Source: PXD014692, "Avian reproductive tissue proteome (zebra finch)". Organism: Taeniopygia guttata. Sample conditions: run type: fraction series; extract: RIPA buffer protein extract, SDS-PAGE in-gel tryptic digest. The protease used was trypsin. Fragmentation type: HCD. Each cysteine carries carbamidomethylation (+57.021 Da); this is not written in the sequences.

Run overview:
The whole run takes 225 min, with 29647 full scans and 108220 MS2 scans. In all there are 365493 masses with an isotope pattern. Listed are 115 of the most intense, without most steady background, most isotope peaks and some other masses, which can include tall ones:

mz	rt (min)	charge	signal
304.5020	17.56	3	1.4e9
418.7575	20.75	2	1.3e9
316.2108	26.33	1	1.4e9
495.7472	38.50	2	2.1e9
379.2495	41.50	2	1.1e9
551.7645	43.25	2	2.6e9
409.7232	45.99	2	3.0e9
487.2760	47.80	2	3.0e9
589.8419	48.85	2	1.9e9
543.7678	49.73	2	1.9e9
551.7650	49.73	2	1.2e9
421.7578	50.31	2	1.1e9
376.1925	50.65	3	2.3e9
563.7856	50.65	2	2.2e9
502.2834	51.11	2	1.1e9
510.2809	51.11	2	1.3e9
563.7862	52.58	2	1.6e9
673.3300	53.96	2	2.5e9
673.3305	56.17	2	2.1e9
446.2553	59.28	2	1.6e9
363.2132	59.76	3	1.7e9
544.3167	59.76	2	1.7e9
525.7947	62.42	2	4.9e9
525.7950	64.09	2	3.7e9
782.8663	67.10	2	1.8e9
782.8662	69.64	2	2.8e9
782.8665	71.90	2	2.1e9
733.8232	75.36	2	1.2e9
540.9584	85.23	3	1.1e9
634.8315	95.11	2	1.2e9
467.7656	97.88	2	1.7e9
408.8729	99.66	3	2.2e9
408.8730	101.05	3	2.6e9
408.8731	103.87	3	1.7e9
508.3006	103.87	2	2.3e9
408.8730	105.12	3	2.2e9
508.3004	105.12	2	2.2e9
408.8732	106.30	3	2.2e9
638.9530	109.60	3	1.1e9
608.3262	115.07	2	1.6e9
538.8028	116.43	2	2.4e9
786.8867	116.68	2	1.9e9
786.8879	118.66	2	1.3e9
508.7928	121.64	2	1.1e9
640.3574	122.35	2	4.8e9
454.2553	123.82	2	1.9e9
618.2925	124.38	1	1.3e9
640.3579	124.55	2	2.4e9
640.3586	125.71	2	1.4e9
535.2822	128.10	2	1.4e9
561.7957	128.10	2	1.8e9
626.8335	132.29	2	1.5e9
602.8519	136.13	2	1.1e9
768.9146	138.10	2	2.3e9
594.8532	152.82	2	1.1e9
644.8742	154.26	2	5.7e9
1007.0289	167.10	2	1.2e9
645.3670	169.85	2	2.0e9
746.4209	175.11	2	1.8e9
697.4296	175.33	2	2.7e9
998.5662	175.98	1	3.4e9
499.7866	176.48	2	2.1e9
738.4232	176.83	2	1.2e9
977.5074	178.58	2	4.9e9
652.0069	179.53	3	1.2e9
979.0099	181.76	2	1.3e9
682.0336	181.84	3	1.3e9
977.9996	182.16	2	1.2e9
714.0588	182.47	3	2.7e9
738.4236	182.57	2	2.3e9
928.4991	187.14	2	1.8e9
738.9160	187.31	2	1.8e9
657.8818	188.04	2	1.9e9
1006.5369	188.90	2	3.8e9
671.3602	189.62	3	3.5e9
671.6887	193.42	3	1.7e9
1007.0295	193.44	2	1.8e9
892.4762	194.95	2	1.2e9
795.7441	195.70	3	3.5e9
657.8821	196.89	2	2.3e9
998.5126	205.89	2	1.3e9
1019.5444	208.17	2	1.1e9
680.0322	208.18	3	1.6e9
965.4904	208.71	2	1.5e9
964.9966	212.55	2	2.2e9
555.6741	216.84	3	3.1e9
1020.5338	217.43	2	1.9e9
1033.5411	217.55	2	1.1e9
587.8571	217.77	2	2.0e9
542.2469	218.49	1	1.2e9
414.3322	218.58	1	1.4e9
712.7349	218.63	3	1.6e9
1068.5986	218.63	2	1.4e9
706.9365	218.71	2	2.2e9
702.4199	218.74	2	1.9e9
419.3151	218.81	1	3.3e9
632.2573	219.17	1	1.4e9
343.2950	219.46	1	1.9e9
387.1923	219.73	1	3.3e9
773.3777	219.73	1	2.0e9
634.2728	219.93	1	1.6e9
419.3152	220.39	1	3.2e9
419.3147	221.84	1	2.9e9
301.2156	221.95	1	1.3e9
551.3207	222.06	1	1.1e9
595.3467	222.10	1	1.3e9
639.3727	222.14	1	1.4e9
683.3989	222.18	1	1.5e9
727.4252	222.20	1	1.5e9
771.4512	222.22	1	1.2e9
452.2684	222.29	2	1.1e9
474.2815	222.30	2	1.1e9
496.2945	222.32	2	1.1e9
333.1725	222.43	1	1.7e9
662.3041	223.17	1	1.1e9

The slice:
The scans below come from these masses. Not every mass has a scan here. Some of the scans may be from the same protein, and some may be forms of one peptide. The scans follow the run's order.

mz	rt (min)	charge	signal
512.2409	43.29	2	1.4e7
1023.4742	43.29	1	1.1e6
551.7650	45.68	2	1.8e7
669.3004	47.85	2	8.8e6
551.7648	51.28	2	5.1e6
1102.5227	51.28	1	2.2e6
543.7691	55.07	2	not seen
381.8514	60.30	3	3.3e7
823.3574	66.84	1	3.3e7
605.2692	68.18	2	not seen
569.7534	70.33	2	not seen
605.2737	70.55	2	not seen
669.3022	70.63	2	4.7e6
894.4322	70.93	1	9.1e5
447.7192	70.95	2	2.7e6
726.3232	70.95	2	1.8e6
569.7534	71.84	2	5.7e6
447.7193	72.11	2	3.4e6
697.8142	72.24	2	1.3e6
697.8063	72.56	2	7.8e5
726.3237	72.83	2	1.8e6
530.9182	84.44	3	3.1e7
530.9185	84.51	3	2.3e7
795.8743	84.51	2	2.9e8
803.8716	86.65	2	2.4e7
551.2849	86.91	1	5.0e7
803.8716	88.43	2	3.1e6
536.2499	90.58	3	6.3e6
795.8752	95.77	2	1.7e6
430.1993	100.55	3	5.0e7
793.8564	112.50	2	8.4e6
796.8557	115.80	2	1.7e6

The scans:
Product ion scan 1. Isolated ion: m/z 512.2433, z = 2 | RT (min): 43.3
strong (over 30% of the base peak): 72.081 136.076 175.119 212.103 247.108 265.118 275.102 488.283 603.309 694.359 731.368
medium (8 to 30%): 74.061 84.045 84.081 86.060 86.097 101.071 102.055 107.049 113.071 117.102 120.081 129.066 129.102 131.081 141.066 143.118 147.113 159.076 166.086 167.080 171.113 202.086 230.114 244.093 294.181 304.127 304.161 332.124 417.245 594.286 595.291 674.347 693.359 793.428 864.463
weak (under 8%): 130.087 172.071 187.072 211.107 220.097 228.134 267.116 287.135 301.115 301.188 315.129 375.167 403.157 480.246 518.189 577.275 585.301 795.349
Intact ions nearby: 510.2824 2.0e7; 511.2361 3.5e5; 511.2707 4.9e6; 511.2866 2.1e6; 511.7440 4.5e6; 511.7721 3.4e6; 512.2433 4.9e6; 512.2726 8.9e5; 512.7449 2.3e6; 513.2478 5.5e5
Top candidate: EYGADALER
Reliability: 0.99
Protein: Hemoglobin alpha, subunit A (HBAA, B5G3P7) (or a close relative)
Annotation: 731.368 [y7+] | 265.118 [a2+] | 603.309 [y5+] | 488.283 [y4+] | 136.076 [imm Y] | 275.102 [b2-H2O+] | 175.119 [y1+] | 417.245 [y3+] | 332.124 [b3-H2O+] | 129.066 [internal GA] | 101.071 [internal GA-CO] | 159.076 [internal AD-CO] | 304.161 [y2+] | 244.093 [internal GAD] | 102.055 [a1+] | 86.097 [imm L/I] | 674.347 [y6+] | 84.045 [imm E-H2O] | 287.135 [y2-NH3+] | 187.072 [internal AD] | 403.157 [b4-H2O+] | 518.189 [b5-H2O+] | 315.129 [internal GADA] | 585.301 [y5-H2O+]

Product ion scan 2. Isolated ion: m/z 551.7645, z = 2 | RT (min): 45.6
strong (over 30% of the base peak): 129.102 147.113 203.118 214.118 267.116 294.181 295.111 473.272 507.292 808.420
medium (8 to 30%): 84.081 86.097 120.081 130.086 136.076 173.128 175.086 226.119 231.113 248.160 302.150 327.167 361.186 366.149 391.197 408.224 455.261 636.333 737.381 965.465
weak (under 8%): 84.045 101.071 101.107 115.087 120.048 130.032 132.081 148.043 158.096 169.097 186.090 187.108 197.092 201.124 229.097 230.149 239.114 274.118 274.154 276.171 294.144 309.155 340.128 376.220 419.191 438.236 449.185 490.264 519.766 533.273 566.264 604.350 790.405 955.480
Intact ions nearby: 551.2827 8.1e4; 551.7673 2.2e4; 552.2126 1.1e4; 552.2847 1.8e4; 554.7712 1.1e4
Top candidate: M(+15.99)FATYPQTK
Reliability: 0.99
Protein: Hemoglobin alpha, subunit A (HBAA, B5G3P7) (or a close relative)
Annotation: 473.272 [y4+] | 267.116 [a2+] | 295.111 [b2+] | 808.420 [y7+] | 129.102 [y1-H2O+] | 147.113 [y1+] | 366.149 [b3+] | 84.081 [imm K-NH3] | 120.081 [imm F] | 737.381 [y6+] | 226.119 [internal PQ] | 248.160 [y2+] | 302.150 [b3-CH4SO+] | 636.333 [y5+] | 136.076 [imm Y] | 130.086 [y1-NH3+] | 327.167 [internal PQT] | 455.261 [y4-H2O+] | 231.113 [b2-CH4SO+] | 955.480 [y8+] | 230.149 [y2-H2O+] | 101.071 [imm Q] | 566.264 [b5-CH4SO+] | 449.185 [b4-H2O+] | 790.405 [y7-H2O+] | 84.045 [imm Q-NH3] | 519.766 [prec-CH4SO++] | 309.155 [internal PQT-H2O] | 120.048 [a1+] | 376.220 [y3+] | 101.107 [imm K]

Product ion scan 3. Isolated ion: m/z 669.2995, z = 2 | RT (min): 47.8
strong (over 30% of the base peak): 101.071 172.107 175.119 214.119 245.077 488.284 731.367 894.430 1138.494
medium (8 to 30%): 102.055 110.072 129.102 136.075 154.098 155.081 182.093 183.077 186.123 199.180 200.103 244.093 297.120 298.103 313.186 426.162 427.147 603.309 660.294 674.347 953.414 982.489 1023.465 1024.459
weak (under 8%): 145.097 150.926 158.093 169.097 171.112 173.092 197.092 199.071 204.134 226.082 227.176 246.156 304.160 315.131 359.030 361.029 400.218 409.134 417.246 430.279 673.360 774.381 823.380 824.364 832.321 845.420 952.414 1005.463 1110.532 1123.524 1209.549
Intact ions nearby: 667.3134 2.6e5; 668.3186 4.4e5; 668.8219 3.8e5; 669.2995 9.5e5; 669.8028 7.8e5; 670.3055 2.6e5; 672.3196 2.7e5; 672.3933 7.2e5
Compared with scan 1, this peptide measures about 314.11 Da heavier. The peaks in common include scan 1's y1+, y2+, y3+, y4+, y5+, y6+ and y7+.
Top candidate: QADEYGADALER
Reliability: 0.99
Protein: Hemoglobin alpha, subunit A (HBAA, B5G3P7) (or a close relative)
Annotation: 731.367 [y7+] | 245.077 [internal DE] | 894.430 [y8+] | 175.119 [y1+] | 101.071 [a1+] | 172.107 [a2+] | 1138.494 [y10+] | 488.284 [y4+] | 102.055 [imm E] | 182.093 [b2-H2O+] | 136.075 [imm Y] | 1024.459 [y9+ iso1] | 1023.465 [y9+] | 427.147 [b4-NH3+] | 426.162 [b4-H2O+] | 298.103 [b3-NH3+] | 603.309 [y5+] | 674.347 [y6+] | 297.120 [b3-H2O+] | 200.103 [b2+] | 660.294 [prec-H2O++] | 183.077 [b2-NH3+] | 244.093 [internal GAD] | 1209.549 [y11+] | 315.131 [b3+] | 417.246 [y3+] | 158.093 [y1-NH3+] | 1005.463 [y9-H2O+] | 400.218 [y3-NH3+] | 304.160 [y2+]

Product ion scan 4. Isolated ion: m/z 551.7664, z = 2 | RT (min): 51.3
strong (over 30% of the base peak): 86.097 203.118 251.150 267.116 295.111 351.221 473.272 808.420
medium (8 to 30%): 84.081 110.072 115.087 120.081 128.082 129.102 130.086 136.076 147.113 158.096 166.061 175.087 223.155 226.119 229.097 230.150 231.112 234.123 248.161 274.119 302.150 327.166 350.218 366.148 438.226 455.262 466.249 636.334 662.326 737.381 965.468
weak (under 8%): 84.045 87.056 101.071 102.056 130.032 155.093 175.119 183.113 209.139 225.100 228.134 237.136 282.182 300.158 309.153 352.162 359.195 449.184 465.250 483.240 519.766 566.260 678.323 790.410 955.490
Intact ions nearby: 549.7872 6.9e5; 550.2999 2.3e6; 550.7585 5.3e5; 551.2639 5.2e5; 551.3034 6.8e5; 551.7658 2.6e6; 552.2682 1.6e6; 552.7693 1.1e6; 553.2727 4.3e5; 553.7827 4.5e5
Same precursor as scan 2, but 6 min later. Shared peaks include that scan's b3+, y1+, y2+, y4+, y5+, y6+, y7+ and y8+.
Top candidate: M(+15.99)FATYPQTK
Reliability: 0.99
Protein: Hemoglobin alpha, subunit A (HBAA, B5G3P7) (or a close relative)
Annotation: 473.272 [y4+] | 267.116 [a2+] | 295.111 [b2+] | 808.420 [y7+] | 226.119 [internal PQ] | 248.161 [y2+] | 129.102 [y1-H2O+] | 366.148 [b3+] | 120.081 [imm F] | 737.381 [y6+] | 84.081 [imm K-NH3] | 147.113 [y1+] | 136.076 [imm Y] | 302.150 [b3-CH4SO+] | 636.334 [y5+] | 327.166 [internal PQT] | 231.112 [b2-CH4SO+] | 130.086 [y1-NH3+] | 455.262 [y4-H2O+] | 230.150 [y2-H2O+] | 237.136 [y4++] | 955.490 [y8+] | 84.045 [imm Q-NH3] | 449.184 [b4-H2O+] | 790.410 [y7-H2O+] | 228.134 [y4-H2O++] | 101.071 [imm Q] | 519.766 [prec-CH4SO++] | 566.260 [b5-CH4SO+] | 359.195 [y3-NH3+] | 309.153 [internal PQT-H2O]

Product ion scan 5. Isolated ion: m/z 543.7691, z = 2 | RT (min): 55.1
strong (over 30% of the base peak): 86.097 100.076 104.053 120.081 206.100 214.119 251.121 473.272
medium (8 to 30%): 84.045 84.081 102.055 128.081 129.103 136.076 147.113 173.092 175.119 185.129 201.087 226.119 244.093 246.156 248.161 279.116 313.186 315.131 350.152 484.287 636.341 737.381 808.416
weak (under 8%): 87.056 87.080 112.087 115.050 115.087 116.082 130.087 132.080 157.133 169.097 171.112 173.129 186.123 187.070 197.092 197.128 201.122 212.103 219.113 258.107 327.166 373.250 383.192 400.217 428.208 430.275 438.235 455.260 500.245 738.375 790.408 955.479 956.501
Against scan 2, the neutral mass is about 15.99 Da lighter. Recurring here: that scan's y1+, y2+, y4+, y5+, y6+, y7+ and y8+. Moved by the same mass: that scan's b2+ to 279.116, b3+ to 350.152.
Top candidate: MFATYPQTK
Reliability: 0.99
Protein: Hemoglobin alpha, subunit A (HBAA, B5G3P7) (or a close relative)
Annotation: 251.121 [a2+] | 104.053 [imm M] | 473.272 [y4+] | 120.081 [imm F] | 808.416 [y7+] | 279.116 [b2+] | 226.119 [internal PQ] | 129.103 [y1-H2O+] | 737.381 [y6+] | 248.161 [y2+] | 636.341 [y5+] | 84.081 [imm K-NH3] | 136.076 [imm Y] | 173.092 [internal AT] | 84.045 [imm Q-NH3] | 147.113 [y1+] | 350.152 [b3+] | 955.479 [y8+] | 327.166 [internal PQT] | 219.113 [internal FA] | 130.087 [y1-NH3+] | 455.260 [y4-H2O+] | 790.408 [y7-H2O+]

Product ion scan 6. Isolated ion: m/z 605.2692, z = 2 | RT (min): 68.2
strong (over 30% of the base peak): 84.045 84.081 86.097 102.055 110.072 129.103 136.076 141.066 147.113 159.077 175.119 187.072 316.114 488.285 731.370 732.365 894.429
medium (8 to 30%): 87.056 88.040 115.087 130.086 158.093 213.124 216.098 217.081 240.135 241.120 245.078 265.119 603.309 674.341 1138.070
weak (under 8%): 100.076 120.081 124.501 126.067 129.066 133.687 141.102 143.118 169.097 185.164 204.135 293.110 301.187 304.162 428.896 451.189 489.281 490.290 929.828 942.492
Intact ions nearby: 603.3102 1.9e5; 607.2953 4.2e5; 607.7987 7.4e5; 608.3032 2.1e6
Against scan 3, this peptide measures about 128.06 Da lighter. Shared peaks include that scan's y1+, y2+, y4+, y5+, y6+, y7+ and y8+. Shifted by that mass: that scan's b3+ to 187.072 (b2+ here).
Top candidate: ADEYGADALER
Reliability: 0.99
Protein: Hemoglobin alpha, subunit A (HBAA, B5G3P7) (or a close relative)
Annotation: 187.072 [b2+] | 731.370 [y7+] | 86.097 [imm L/I] | 175.119 [y1+] | 102.055 [imm E] | 316.114 [b3+] | 136.076 [imm Y] | 488.285 [y4+] | 894.429 [y8+] | 159.077 [a2+] | 84.045 [imm E-H2O] | 603.309 [y5+] | 245.078 [internal DE] | 674.341 [y6+] | 217.081 [internal DE-CO] | 88.040 [imm D] | 158.093 [y1-NH3+] | 129.066 [internal GA] | 304.162 [y2+]

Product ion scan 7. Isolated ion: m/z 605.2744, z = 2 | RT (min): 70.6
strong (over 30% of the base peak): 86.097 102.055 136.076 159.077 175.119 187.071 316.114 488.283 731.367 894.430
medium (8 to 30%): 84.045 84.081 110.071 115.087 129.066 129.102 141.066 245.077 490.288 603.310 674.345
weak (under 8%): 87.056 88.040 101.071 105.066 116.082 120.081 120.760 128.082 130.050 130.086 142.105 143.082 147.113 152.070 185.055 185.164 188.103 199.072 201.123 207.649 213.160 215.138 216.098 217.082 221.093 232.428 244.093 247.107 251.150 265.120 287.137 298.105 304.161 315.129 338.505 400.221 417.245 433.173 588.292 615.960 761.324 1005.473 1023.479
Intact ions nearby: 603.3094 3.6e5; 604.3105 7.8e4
The same precursor as scan 6, but 2 min later. Shared peaks include scan 6's b3+, y1+, y2+, y4+, y5+, y6+, y7+ and y8+.
Top candidate: ADEYGADALER
Reliability: 0.99
Protein: Hemoglobin alpha, subunit A (HBAA, B5G3P7) (or a close relative)
Annotation: 731.367 [y7+] | 187.071 [b2+] | 86.097 [imm L/I] | 102.055 [imm E] | 136.076 [imm Y] | 894.430 [y8+] | 316.114 [b3+] | 175.119 [y1+] | 488.283 [y4+] | 159.077 [a2+] | 603.310 [y5+] | 674.345 [y6+] | 245.077 [internal DE] | 84.045 [imm E-H2O] | 129.066 [internal GA] | 304.161 [y2+] | 217.082 [internal DE-CO] | 88.040 [imm D] | 244.093 [internal GAD] | 417.245 [y3+] | 101.071 [internal GA-CO] | 1023.479 [y9+] | 221.093 [internal YG] | 315.129 [internal GADA] | 400.221 [y3-NH3+] | 298.105 [b3-H2O+] | 287.137 [y2-NH3+]

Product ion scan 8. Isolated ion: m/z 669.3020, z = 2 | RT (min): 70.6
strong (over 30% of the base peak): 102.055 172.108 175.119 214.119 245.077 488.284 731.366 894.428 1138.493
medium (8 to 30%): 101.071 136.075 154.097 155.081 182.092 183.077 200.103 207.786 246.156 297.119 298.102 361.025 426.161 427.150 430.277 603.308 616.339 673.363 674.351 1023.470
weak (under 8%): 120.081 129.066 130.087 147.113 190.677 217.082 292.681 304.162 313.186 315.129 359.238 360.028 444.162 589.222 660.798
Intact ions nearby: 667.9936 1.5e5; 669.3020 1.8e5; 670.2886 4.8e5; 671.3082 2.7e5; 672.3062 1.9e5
Same precursor as scan 3, but 23 min later. Shared peaks include that scan's y2+, y4+, y5+, y6+, y7+, y8+, y9+ and y10+.
Top candidate: QADEYGADALER
Reliability: 0.99
Protein: Hemoglobin alpha, subunit A (HBAA, B5G3P7) (or a close relative)
Annotation: 731.366 [y7+] | 175.119 [y1+] | 894.428 [y8+] | 102.055 [imm E] | 245.077 [internal DE] | 488.284 [y4+] | 172.108 [a2+] | 1138.493 [y10+] | 298.102 [b3-NH3+] | 101.071 [a1+] | 182.092 [b2-H2O+] | 136.075 [imm Y] | 200.103 [b2+] | 297.119 [b3-H2O+] | 603.308 [y5+] | 183.077 [b2-NH3+] | 1023.470 [y9+] | 426.161 [b4-H2O+] | 674.351 [y6+] | 427.150 [b4-NH3+] | 660.798 [prec-NH3++] | 129.066 [internal GA] | 589.222 [b5-H2O+] | 217.082 [internal DE-CO] | 304.162 [y2+] | 315.129 [b3+]

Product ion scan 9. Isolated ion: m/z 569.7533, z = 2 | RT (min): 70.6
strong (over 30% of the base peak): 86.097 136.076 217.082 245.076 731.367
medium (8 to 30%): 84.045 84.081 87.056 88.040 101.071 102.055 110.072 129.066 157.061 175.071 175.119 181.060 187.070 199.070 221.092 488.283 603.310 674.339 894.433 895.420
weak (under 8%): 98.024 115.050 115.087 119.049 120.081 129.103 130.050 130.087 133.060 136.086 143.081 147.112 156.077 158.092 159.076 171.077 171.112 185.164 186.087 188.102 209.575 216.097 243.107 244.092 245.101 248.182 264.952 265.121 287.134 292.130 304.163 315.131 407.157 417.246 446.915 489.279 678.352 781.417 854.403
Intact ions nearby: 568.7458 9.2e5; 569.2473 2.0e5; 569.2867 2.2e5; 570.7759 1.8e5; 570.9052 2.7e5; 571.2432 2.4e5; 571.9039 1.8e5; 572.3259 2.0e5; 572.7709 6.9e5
Compared with scan 6, the neutral mass is about 71.03 Da lighter. Recurring here: that scan's y1+, y2+, y4+, y5+, y6+, y7+ and y8+. Moved by the same mass: scan 6's b3+ to 245.076 (b2+ here).
Top candidate: DEYGADALER
Reliability: 0.99
Protein: Hemoglobin alpha, subunit A (HBAA, B5G3P7) (or a close relative)
Annotation: 136.076 [imm Y] | 86.097 [imm L/I] | 731.367 [y7+] | 217.082 [a2+] | 245.076 [b2+] | 488.283 [y4+] | 894.433 [y8+] | 175.119 [y1+] | 88.040 [a1+] | 603.310 [y5+] | 84.045 [imm E-H2O] | 101.071 [internal GA-CO] | 129.066 [internal GA] | 102.055 [imm E] | 221.092 [internal YG] | 674.339 [y6+] | 187.070 [internal AD] | 304.163 [y2+] | 244.092 [internal GAD] | 417.246 [y3+] | 287.134 [y2-NH3+] | 292.130 [internal YGA] | 159.076 [internal AD-CO] | 158.092 [y1-NH3+] | 315.131 [internal GADA] | 407.157 [internal YGAD]

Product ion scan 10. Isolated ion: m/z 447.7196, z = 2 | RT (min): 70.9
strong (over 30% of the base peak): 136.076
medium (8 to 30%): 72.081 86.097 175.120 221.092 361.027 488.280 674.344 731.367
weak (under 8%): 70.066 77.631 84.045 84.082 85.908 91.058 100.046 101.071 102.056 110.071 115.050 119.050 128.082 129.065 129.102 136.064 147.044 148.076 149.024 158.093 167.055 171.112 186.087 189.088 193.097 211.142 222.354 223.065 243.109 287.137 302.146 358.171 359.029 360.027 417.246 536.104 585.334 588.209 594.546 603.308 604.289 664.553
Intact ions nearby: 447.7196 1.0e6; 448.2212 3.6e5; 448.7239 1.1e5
Compared with scan 1, the neutral mass is about 129.05 Da lighter. The peaks in common include that scan's y1+, y3+, y4+, y5+, y6+ and y7+.
Top candidate: YGADALER
Reliability: 0.99
Protein: Hemoglobin alpha, subunit A (HBAA, B5G3P7) (or a close relative)
Annotation: 136.076 [imm Y] | 731.367 [y7+] | 221.092 [b2+] | 86.097 [imm L/I] | 175.120 [y1+] | 674.344 [y6+] | 488.280 [y4+] | 193.097 [a2+] | 603.308 [y5+] | 101.071 [internal GA-CO] | 84.045 [imm E-H2O] | 129.065 [internal GA] | 287.137 [y2-NH3+] | 102.056 [imm E] | 158.093 [y1-NH3+] | 417.246 [y3+]

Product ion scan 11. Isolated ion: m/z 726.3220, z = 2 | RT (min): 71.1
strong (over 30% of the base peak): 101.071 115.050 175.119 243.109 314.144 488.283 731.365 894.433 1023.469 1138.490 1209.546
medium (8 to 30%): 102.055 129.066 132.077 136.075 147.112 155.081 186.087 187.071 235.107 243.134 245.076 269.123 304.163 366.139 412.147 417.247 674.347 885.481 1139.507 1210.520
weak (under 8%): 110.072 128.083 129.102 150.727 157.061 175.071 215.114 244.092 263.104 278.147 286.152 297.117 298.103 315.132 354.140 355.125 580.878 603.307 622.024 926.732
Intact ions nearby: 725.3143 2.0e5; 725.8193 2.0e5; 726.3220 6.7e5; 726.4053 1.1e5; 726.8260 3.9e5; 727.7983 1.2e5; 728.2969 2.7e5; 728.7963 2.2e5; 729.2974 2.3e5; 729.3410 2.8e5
Against scan 8, the neutral mass is about 114.04 Da heavier. The peaks in common include scan 8's y2+, y4+, y5+, y6+, y7+, y8+, y9+ and y10+. Shifted by that mass: scan 8's b2+ to 314.144 (b4+ here).
Top candidate: GGQADEYGADALER
Reliability: 0.99
Protein: Hemoglobin alpha, subunit A (HBAA, B5G3P7) (or a close relative)
Annotation: 731.365 [y7+] | 101.071 [imm Q] | 243.109 [b3+] | 894.433 [y8+] | 1138.490 [y10+] | 175.119 [y1+] | 115.050 [b2+] | 488.283 [y4+] | 1023.469 [y9+] | 1209.546 [y11+] | 314.144 [b4+] | 186.087 [internal GQ] | 102.055 [imm E] | 129.066 [internal GA] | 187.071 [internal AD] | 136.075 [imm Y] | 243.134 [internal LE] | 417.247 [y3+] | 245.076 [internal DE] | 674.347 [y6+] | 304.163 [y2+] | 412.147 [b5-NH3+] | 215.114 [a3+] | 603.307 [y5+] | 315.132 [internal QAD] | 286.152 [y2-H2O+] | 244.092 [internal GAD] | 297.117 [b4-NH3+]

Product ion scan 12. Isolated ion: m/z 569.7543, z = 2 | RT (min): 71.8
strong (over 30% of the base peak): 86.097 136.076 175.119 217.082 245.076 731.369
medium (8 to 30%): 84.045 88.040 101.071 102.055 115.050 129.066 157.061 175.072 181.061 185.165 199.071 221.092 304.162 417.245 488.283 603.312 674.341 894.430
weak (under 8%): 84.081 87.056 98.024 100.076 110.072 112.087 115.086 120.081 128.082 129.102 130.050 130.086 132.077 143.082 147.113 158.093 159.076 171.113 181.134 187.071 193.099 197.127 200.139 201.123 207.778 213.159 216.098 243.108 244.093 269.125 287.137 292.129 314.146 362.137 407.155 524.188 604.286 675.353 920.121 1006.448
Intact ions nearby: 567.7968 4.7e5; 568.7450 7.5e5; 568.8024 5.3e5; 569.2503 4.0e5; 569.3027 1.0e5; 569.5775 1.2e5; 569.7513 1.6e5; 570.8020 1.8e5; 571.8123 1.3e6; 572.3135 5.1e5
Same precursor as scan 9. The peaks in common include scan 9's y1+, y2+, y3+, y4+, y5+, y6+, y7+ and y8+.
Top candidate: DEYGADALER
Reliability: 0.99
Protein: Hemoglobin alpha, subunit A (HBAA, B5G3P7) (or a close relative)
Annotation: 136.076 [imm Y] | 86.097 [imm L/I] | 731.369 [y7+] | 217.082 [a2+] | 245.076 [b2+] | 175.119 [y1+] | 488.283 [y4+] | 894.430 [y8+] | 603.312 [y5+] | 84.045 [imm E-H2O] | 88.040 [a1+] | 129.066 [internal GA] | 101.071 [internal GA-CO] | 102.055 [imm E] | 221.092 [internal YG] | 674.341 [y6+] | 304.162 [y2+] | 417.245 [y3+] | 244.093 [internal GAD] | 187.071 [internal AD] | 158.093 [y1-NH3+] | 407.155 [internal YGAD] | 159.076 [internal AD-CO] | 292.129 [internal YGA] | 112.087 [imm R-NH3] | 193.099 [internal YG-CO] | 287.137 [y2-NH3+] | 1006.448 [y9-NH3+]

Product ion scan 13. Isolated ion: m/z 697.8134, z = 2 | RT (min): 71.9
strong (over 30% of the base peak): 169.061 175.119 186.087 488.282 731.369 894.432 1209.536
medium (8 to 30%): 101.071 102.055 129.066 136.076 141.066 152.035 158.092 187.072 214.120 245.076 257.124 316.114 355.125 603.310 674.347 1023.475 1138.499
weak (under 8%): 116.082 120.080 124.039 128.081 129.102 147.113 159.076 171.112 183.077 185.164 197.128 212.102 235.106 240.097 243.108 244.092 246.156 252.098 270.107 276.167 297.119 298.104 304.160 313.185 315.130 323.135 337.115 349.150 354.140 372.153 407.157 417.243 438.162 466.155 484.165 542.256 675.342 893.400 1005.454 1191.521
Compared with scan 11, the neutral mass is about 57.02 Da lighter. Recurring here: that scan's y4+, y5+, y6+, y7+, y8+, y9+, y10+ and y11+. Shifted by that mass: that scan's b3+ to 186.087 (b2+ here), b4+ to 257.124 (b3+ here).
Top candidate: GQADEYGADALER
Reliability: 0.99
Protein: Hemoglobin alpha, subunit A (HBAA, B5G3P7) (or a close relative)
Annotation: 186.087 [b2+] | 731.369 [y7+] | 894.432 [y8+] | 175.119 [y1+] | 169.061 [b2-NH3+] | 1209.536 [y11+] | 488.282 [y4+] | 1138.499 [y10+] | 1023.475 [y9+] | 129.066 [internal GA] | 257.124 [b3+] | 603.310 [y5+] | 187.072 [internal AD] | 136.076 [imm Y] | 674.347 [y6+] | 102.055 [imm E] | 355.125 [b4-NH3+] | 101.071 [imm Q] | 245.076 [internal DE] | 158.092 [a2+] | 316.114 [internal ADE] | 304.160 [y2+] | 315.130 [internal QAD] | 417.243 [y3+] | 240.097 [b3-NH3+] | 1005.454 [y9-H2O+] | 244.092 [internal GAD] | 298.104 [internal ADE-H2O] | 1191.521 [y11-H2O+] | 159.076 [internal AD-CO] | 484.165 [b5-NH3+] | 407.157 [internal YGAD] | 354.140 [b4-H2O+] | 372.153 [b4+]

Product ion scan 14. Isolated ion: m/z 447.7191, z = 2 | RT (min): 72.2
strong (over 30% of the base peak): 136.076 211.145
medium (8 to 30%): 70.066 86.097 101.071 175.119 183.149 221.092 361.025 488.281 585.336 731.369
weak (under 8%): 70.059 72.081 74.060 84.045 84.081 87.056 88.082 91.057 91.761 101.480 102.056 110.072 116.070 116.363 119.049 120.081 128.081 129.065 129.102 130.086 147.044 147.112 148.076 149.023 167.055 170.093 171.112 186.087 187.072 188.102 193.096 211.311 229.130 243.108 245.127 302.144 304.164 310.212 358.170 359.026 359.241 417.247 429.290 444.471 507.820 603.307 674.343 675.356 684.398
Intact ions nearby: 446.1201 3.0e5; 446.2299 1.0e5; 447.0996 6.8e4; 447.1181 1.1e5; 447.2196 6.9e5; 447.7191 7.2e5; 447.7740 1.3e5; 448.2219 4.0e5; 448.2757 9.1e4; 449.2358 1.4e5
The same precursor as scan 10. The peaks in common include that scan's b2+, y1+, y3+, y4+, y5+, y6+ and y7+.
Top candidate: YGADALER
Reliability: 0.99
Protein: Hemoglobin alpha, subunit A (HBAA, B5G3P7) (or a close relative)
Annotation: 136.076 [imm Y] | 731.369 [y7+] | 86.097 [imm L/I] | 221.092 [b2+] | 175.119 [y1+] | 488.281 [y4+] | 101.071 [internal GA-CO] | 603.307 [y5+] | 193.096 [a2+] | 674.343 [y6+] | 84.045 [imm E-H2O] | 102.056 [imm E] | 417.247 [y3+] | 304.164 [y2+] | 187.072 [internal AD] | 129.065 [internal GA]

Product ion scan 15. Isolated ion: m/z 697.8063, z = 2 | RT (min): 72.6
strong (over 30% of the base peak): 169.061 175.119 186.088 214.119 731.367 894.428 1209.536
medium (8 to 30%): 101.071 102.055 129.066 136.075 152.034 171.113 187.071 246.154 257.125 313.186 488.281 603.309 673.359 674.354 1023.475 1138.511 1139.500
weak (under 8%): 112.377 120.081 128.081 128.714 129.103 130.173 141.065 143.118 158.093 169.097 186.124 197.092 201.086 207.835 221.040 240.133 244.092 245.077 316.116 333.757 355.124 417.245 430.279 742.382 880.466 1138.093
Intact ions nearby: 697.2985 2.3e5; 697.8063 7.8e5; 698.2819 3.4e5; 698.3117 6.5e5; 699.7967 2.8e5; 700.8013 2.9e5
Same precursor as scan 13. Recurring here: that scan's y4+, y5+, y6+, y7+, y8+, y9+, y10+ and y11+.
Top candidate: GQADEYGADALER
Reliability: 0.90
Protein: Hemoglobin alpha, subunit A (HBAA, B5G3P7) (or a close relative)
Annotation: 186.088 [b2+] | 175.119 [y1+] | 731.367 [y7+] | 894.428 [y8+] | 1209.536 [y11+] | 169.061 [b2-NH3+] | 488.281 [y4+] | 136.075 [imm Y] | 129.066 [internal GA] | 187.071 [internal AD] | 102.055 [imm E] | 603.309 [y5+] | 1138.511 [y10+] | 1023.475 [y9+] | 674.354 [y6+] | 257.125 [b3+] | 101.071 [imm Q] | 245.077 [internal DE] | 355.124 [b4-NH3+] | 158.093 [a2+] | 244.092 [internal GAD] | 417.245 [y3+] | 316.116 [internal ADE]

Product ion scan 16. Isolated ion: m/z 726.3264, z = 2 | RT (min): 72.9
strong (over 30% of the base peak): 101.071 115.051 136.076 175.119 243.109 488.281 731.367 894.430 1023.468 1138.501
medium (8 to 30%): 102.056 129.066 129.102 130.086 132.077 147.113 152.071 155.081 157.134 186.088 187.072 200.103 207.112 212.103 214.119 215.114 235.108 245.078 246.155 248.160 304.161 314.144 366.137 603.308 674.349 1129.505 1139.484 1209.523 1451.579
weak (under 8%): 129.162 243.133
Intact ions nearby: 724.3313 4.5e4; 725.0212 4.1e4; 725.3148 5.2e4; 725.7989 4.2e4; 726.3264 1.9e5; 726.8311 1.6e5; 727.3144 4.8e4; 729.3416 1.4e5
The same precursor as scan 11, but 2 min later. Recurring here: that scan's y4+, y5+, y6+, y7+, y8+, y9+, y10+ and y11+.
Top candidate: GGQADEYGADALER
Reliability: 0.99
Protein: Hemoglobin alpha, subunit A (HBAA, B5G3P7) (or a close relative)
Annotation: 731.367 [y7+] | 101.071 [imm Q] | 243.109 [b3+] | 136.076 [imm Y] | 175.119 [y1+] | 894.430 [y8+] | 488.281 [y4+] | 1023.468 [y9+] | 1138.501 [y10+] | 115.051 [b2+] | 186.088 [internal GQ] | 1209.523 [y11+] | 129.066 [internal GA] | 603.308 [y5+] | 314.144 [b4+] | 187.072 [internal AD] | 102.056 [imm E] | 304.161 [y2+] | 674.349 [y6+] | 245.078 [internal DE] | 200.103 [internal QA] | 215.114 [a3+] | 243.133 [internal LE]

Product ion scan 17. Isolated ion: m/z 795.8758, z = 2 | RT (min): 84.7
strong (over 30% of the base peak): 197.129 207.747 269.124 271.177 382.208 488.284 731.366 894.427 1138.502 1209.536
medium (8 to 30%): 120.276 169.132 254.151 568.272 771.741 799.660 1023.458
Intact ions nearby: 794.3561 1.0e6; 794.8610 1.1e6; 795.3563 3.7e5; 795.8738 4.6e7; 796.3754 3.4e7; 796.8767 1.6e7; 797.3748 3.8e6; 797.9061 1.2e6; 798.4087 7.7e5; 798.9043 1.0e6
Relative to scan 16, the neutral mass is about 139.10 Da heavier. Shared peaks include that scan's y4+, y7+, y8+, y10+ and y11+. Shifted by that mass: that scan's b2+ to 254.151 (b3+ here), b3+ to 382.208 (b4+ here).
Top candidate: (+26.02)-IGGQADEYGADALER
Reliability: 0.90
Protein: Hemoglobin alpha, subunit A (HBAA, B5G3P7) (or a close relative)
Annotation: 1138.502 [y10+] | 382.208 [b4+] | 731.366 [y7+] | 197.129 [b2+] | 1209.536 [y11+] | 894.427 [y8+] | 488.284 [y4+] | 568.272 [b6+] | 169.132 [a2+] | 254.151 [b3+]

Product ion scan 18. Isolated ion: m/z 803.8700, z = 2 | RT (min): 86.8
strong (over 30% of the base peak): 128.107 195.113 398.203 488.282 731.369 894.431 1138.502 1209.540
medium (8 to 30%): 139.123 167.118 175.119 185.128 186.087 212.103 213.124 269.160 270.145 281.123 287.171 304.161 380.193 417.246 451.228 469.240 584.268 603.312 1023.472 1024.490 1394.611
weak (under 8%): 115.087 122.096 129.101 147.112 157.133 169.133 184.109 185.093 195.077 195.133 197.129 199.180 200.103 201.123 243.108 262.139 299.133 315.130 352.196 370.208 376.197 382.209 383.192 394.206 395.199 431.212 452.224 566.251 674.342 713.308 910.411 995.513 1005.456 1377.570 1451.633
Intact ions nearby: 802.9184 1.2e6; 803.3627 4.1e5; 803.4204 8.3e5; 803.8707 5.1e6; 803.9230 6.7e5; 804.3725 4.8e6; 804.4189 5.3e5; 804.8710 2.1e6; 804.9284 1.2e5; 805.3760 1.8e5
Relative to scan 17, this peptide measures about 15.99 Da heavier. Recurring here: scan 17's y4+, y7+, y8+, y10+ and y11+. Moved by the same mass: scan 17's b2+ to 213.124, b3+ to 270.145, b4+ to 398.203, b6+ to 584.268.
Top candidate: (+42.01)-IGGQADEYGADALER
Reliability: 0.80
Protein: Hemoglobin alpha, subunit A (HBAA, B5G3P7) (or a close relative), if the peptide is right
Annotation: 195.113 [b2-H2O+] | 731.369 [y7+] | 1138.502 [y10+] | 894.431 [y8+] | 1209.540 [y11+] | 128.107 [a1+] | 398.203 [b4+] | 488.282 [y4+] | 213.124 [b2+] | 1023.472 [y9+] | 175.119 [y1+] | 380.193 [b4-H2O+] | 469.240 [b5+] | 304.161 [y2+] | 603.312 [y5+] | 186.087 [internal GQ] | 185.128 [a2+] | 1394.611 [y13+] | 451.228 [b5-H2O+] | 270.145 [b3+] | 584.268 [b6+] | 417.246 [y3+] | 713.308 [b7+] | 674.342 [y6+] | 370.208 [a4+] | 1005.456 [y9-H2O+] | 200.103 [internal QA] | 243.108 [internal GGQ] | 566.251 [b6-H2O+] | 1451.633 [y14+] | 315.130 [internal QAD]

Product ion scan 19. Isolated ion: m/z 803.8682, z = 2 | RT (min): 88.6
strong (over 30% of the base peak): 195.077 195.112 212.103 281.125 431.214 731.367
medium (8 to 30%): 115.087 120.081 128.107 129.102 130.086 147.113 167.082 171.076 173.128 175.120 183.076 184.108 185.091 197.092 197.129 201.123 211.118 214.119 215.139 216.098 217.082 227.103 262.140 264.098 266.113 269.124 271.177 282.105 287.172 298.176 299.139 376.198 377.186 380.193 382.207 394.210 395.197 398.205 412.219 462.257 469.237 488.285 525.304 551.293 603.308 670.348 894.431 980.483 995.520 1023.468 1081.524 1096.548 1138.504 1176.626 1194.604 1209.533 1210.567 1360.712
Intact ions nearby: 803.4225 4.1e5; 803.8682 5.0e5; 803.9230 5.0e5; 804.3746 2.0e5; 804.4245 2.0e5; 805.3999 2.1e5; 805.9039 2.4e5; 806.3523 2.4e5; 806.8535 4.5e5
Compared with scan 17, the neutral mass is about 15.98 Da heavier. Shared peaks include that scan's y4+, y7+, y8+, y10+ and y11+.
Top candidate: (+42.01)-IGGQADEYGADALER
Reliability: 0.75
Protein: Hemoglobin alpha, subunit A (HBAA, B5G3P7) (or a close relative), if the peptide is right
Annotation: 195.112 [b2-H2O+] | 731.367 [y7+] | 1138.504 [y10+] | 894.431 [y8+] | 1209.533 [y11+] | 488.285 [y4+] | 398.205 [b4+] | 175.120 [y1+] | 128.107 [a1+] | 1023.468 [y9+] | 380.193 [b4-H2O+] | 469.237 [b5+] | 603.308 [y5+]

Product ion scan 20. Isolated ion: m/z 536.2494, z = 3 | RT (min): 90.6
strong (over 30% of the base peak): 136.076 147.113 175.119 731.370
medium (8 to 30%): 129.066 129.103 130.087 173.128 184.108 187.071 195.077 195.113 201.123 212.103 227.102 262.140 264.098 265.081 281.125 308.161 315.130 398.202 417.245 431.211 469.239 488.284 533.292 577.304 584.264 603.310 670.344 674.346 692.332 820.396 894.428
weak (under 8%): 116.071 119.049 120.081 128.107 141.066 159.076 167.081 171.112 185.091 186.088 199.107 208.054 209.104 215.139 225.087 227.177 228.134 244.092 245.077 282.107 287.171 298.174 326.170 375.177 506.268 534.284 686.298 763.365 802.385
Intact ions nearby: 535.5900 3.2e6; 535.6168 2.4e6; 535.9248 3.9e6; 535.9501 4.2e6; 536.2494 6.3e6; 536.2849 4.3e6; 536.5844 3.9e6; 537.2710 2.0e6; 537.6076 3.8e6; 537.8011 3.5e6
Top candidate: unassigned

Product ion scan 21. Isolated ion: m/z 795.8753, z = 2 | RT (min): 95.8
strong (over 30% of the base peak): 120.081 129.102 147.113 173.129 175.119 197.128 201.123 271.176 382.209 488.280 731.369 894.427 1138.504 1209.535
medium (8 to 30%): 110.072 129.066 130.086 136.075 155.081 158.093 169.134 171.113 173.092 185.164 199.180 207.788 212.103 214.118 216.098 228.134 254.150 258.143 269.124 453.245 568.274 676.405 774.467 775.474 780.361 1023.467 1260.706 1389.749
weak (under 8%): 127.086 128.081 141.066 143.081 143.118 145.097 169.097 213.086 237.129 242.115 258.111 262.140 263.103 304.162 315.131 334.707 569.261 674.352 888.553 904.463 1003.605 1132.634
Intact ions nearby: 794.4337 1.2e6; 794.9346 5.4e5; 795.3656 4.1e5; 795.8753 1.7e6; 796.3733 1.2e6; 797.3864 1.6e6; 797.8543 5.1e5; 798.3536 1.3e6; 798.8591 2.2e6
The same precursor as scan 17, but 11 min later. The peaks in common include scan 17's b3+, b4+, b6+, y4+, y7+, y8+, y10+ and y11+.
Top candidate: (+26.02)-IGGQADEYGADALER
Reliability: 0.90
Protein: Hemoglobin alpha, subunit A (HBAA, B5G3P7) (or a close relative)
Annotation: 382.209 [b4+] | 175.119 [y1+] | 731.369 [y7+] | 1209.535 [y11+] | 1138.504 [y10+] | 488.280 [y4+] | 197.128 [b2+] | 894.427 [y8+] | 1023.467 [y9+] | 453.245 [b5+] | 169.134 [a2+] | 158.093 [y1-NH3+] | 568.274 [b6+] | 254.150 [b3+] | 136.075 [imm Y] | 674.352 [y6+] | 258.111 [internal ADA] | 315.131 [internal QAD] | 304.162 [y2+]

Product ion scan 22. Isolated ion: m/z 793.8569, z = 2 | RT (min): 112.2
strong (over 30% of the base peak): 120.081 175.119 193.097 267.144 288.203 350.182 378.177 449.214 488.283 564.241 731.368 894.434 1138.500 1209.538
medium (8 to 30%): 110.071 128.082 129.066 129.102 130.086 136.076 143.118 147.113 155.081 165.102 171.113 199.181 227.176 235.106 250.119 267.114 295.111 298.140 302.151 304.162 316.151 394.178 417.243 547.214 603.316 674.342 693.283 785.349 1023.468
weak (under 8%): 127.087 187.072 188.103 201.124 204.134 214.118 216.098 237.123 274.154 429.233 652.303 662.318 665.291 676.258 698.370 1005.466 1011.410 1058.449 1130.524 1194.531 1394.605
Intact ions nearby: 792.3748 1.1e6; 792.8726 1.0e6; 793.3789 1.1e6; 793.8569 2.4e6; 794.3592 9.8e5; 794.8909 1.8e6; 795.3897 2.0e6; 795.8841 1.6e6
Top candidate: unassigned

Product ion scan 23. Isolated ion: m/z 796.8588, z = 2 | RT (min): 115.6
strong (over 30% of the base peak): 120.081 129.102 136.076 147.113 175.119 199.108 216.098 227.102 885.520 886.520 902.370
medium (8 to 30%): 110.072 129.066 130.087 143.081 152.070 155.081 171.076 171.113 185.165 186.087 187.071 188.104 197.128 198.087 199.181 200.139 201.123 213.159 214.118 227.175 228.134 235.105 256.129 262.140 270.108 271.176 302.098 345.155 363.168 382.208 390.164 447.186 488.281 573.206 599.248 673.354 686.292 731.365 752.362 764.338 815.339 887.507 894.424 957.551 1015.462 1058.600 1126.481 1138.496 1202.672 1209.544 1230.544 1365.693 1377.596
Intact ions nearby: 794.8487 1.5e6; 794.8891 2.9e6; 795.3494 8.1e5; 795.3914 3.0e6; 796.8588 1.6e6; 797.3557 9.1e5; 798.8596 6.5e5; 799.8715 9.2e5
Compared with scan 17, the neutral mass is about 1.97 Da heavier. Shared peaks include scan 17's y4+, y7+, y8+, y10+ and y11+.
Top candidate: (+27.99)-IGGQADEYGADALER
Reliability: 0.85
Protein: Hemoglobin alpha, subunit A (HBAA, B5G3P7) (or a close relative)
Annotation: 175.119 [y1+] | 199.108 [b2+] | 136.076 [imm Y] | 228.134 [a3+] | 731.365 [y7+] | 171.113 [a2+] | 894.424 [y8+] | 488.281 [y4+] | 1138.496 [y10+] | 1209.544 [y11+] | 256.129 [b3+] | 1377.596 [y13-NH3+]

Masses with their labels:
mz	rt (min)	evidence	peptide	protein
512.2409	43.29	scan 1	EYGADALER	HBAA (or a close relative)
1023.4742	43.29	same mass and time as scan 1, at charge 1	EYGADALER	HBAA (or a close relative)
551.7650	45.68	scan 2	M(+15.99)FATYPQTK	HBAA (or a close relative)
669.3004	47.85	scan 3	QADEYGADALER	HBAA (or a close relative)
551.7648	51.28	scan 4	M(+15.99)FATYPQTK	HBAA (or a close relative)
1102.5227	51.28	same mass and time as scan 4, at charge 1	M(+15.99)FATYPQTK	HBAA (or a close relative)
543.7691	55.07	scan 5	MFATYPQTK	HBAA (or a close relative)
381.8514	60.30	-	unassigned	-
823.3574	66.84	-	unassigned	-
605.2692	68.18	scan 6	ADEYGADALER	HBAA (or a close relative)
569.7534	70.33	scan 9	DEYGADALER	HBAA (or a close relative)
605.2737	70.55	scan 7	ADEYGADALER	HBAA (or a close relative)
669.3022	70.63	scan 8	QADEYGADALER	HBAA (or a close relative)
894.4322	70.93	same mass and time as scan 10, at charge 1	YGADALER	HBAA (or a close relative)
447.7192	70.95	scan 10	YGADALER	HBAA (or a close relative)
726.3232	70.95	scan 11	GGQADEYGADALER	HBAA (or a close relative)
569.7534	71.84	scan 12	DEYGADALER	HBAA (or a close relative)
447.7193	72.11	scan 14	YGADALER	HBAA (or a close relative)
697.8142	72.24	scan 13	GQADEYGADALER	HBAA (or a close relative)
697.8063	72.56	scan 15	GQADEYGADALER	HBAA (or a close relative)
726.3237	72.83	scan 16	GGQADEYGADALER	HBAA (or a close relative)
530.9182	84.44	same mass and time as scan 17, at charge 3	(+26.02)-IGGQADEYGADALER	HBAA (or a close relative)
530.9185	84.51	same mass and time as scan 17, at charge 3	(+26.02)-IGGQADEYGADALER	HBAA (or a close relative)
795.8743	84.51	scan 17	(+26.02)-IGGQADEYGADALER	HBAA (or a close relative)
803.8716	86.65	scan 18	(+42.01)-IGGQADEYGADALER (uncertain)	HBAA (or a close relative), if the peptide is right
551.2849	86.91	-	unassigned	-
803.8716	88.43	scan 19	(+42.01)-IGGQADEYGADALER (uncertain)	HBAA (or a close relative), if the peptide is right
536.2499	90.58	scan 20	unassigned	-
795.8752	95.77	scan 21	(+26.02)-IGGQADEYGADALER	HBAA (or a close relative)
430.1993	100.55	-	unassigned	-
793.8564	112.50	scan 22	unassigned	-
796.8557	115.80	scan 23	(+27.99)-IGGQADEYGADALER	HBAA (or a close relative)

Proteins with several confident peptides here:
- Scans 1, 2, 3, 4, 5, 6, 7, 8, 9, 10, 11, 12, 13, 14, 15, 16, 17, 21 and 23: 9 peptides of Hemoglobin alpha, subunit A (HBAA, B5G3P7). These scans cover residues 18-41 of its 142 residues. Scans 18 and 19 may belong here too.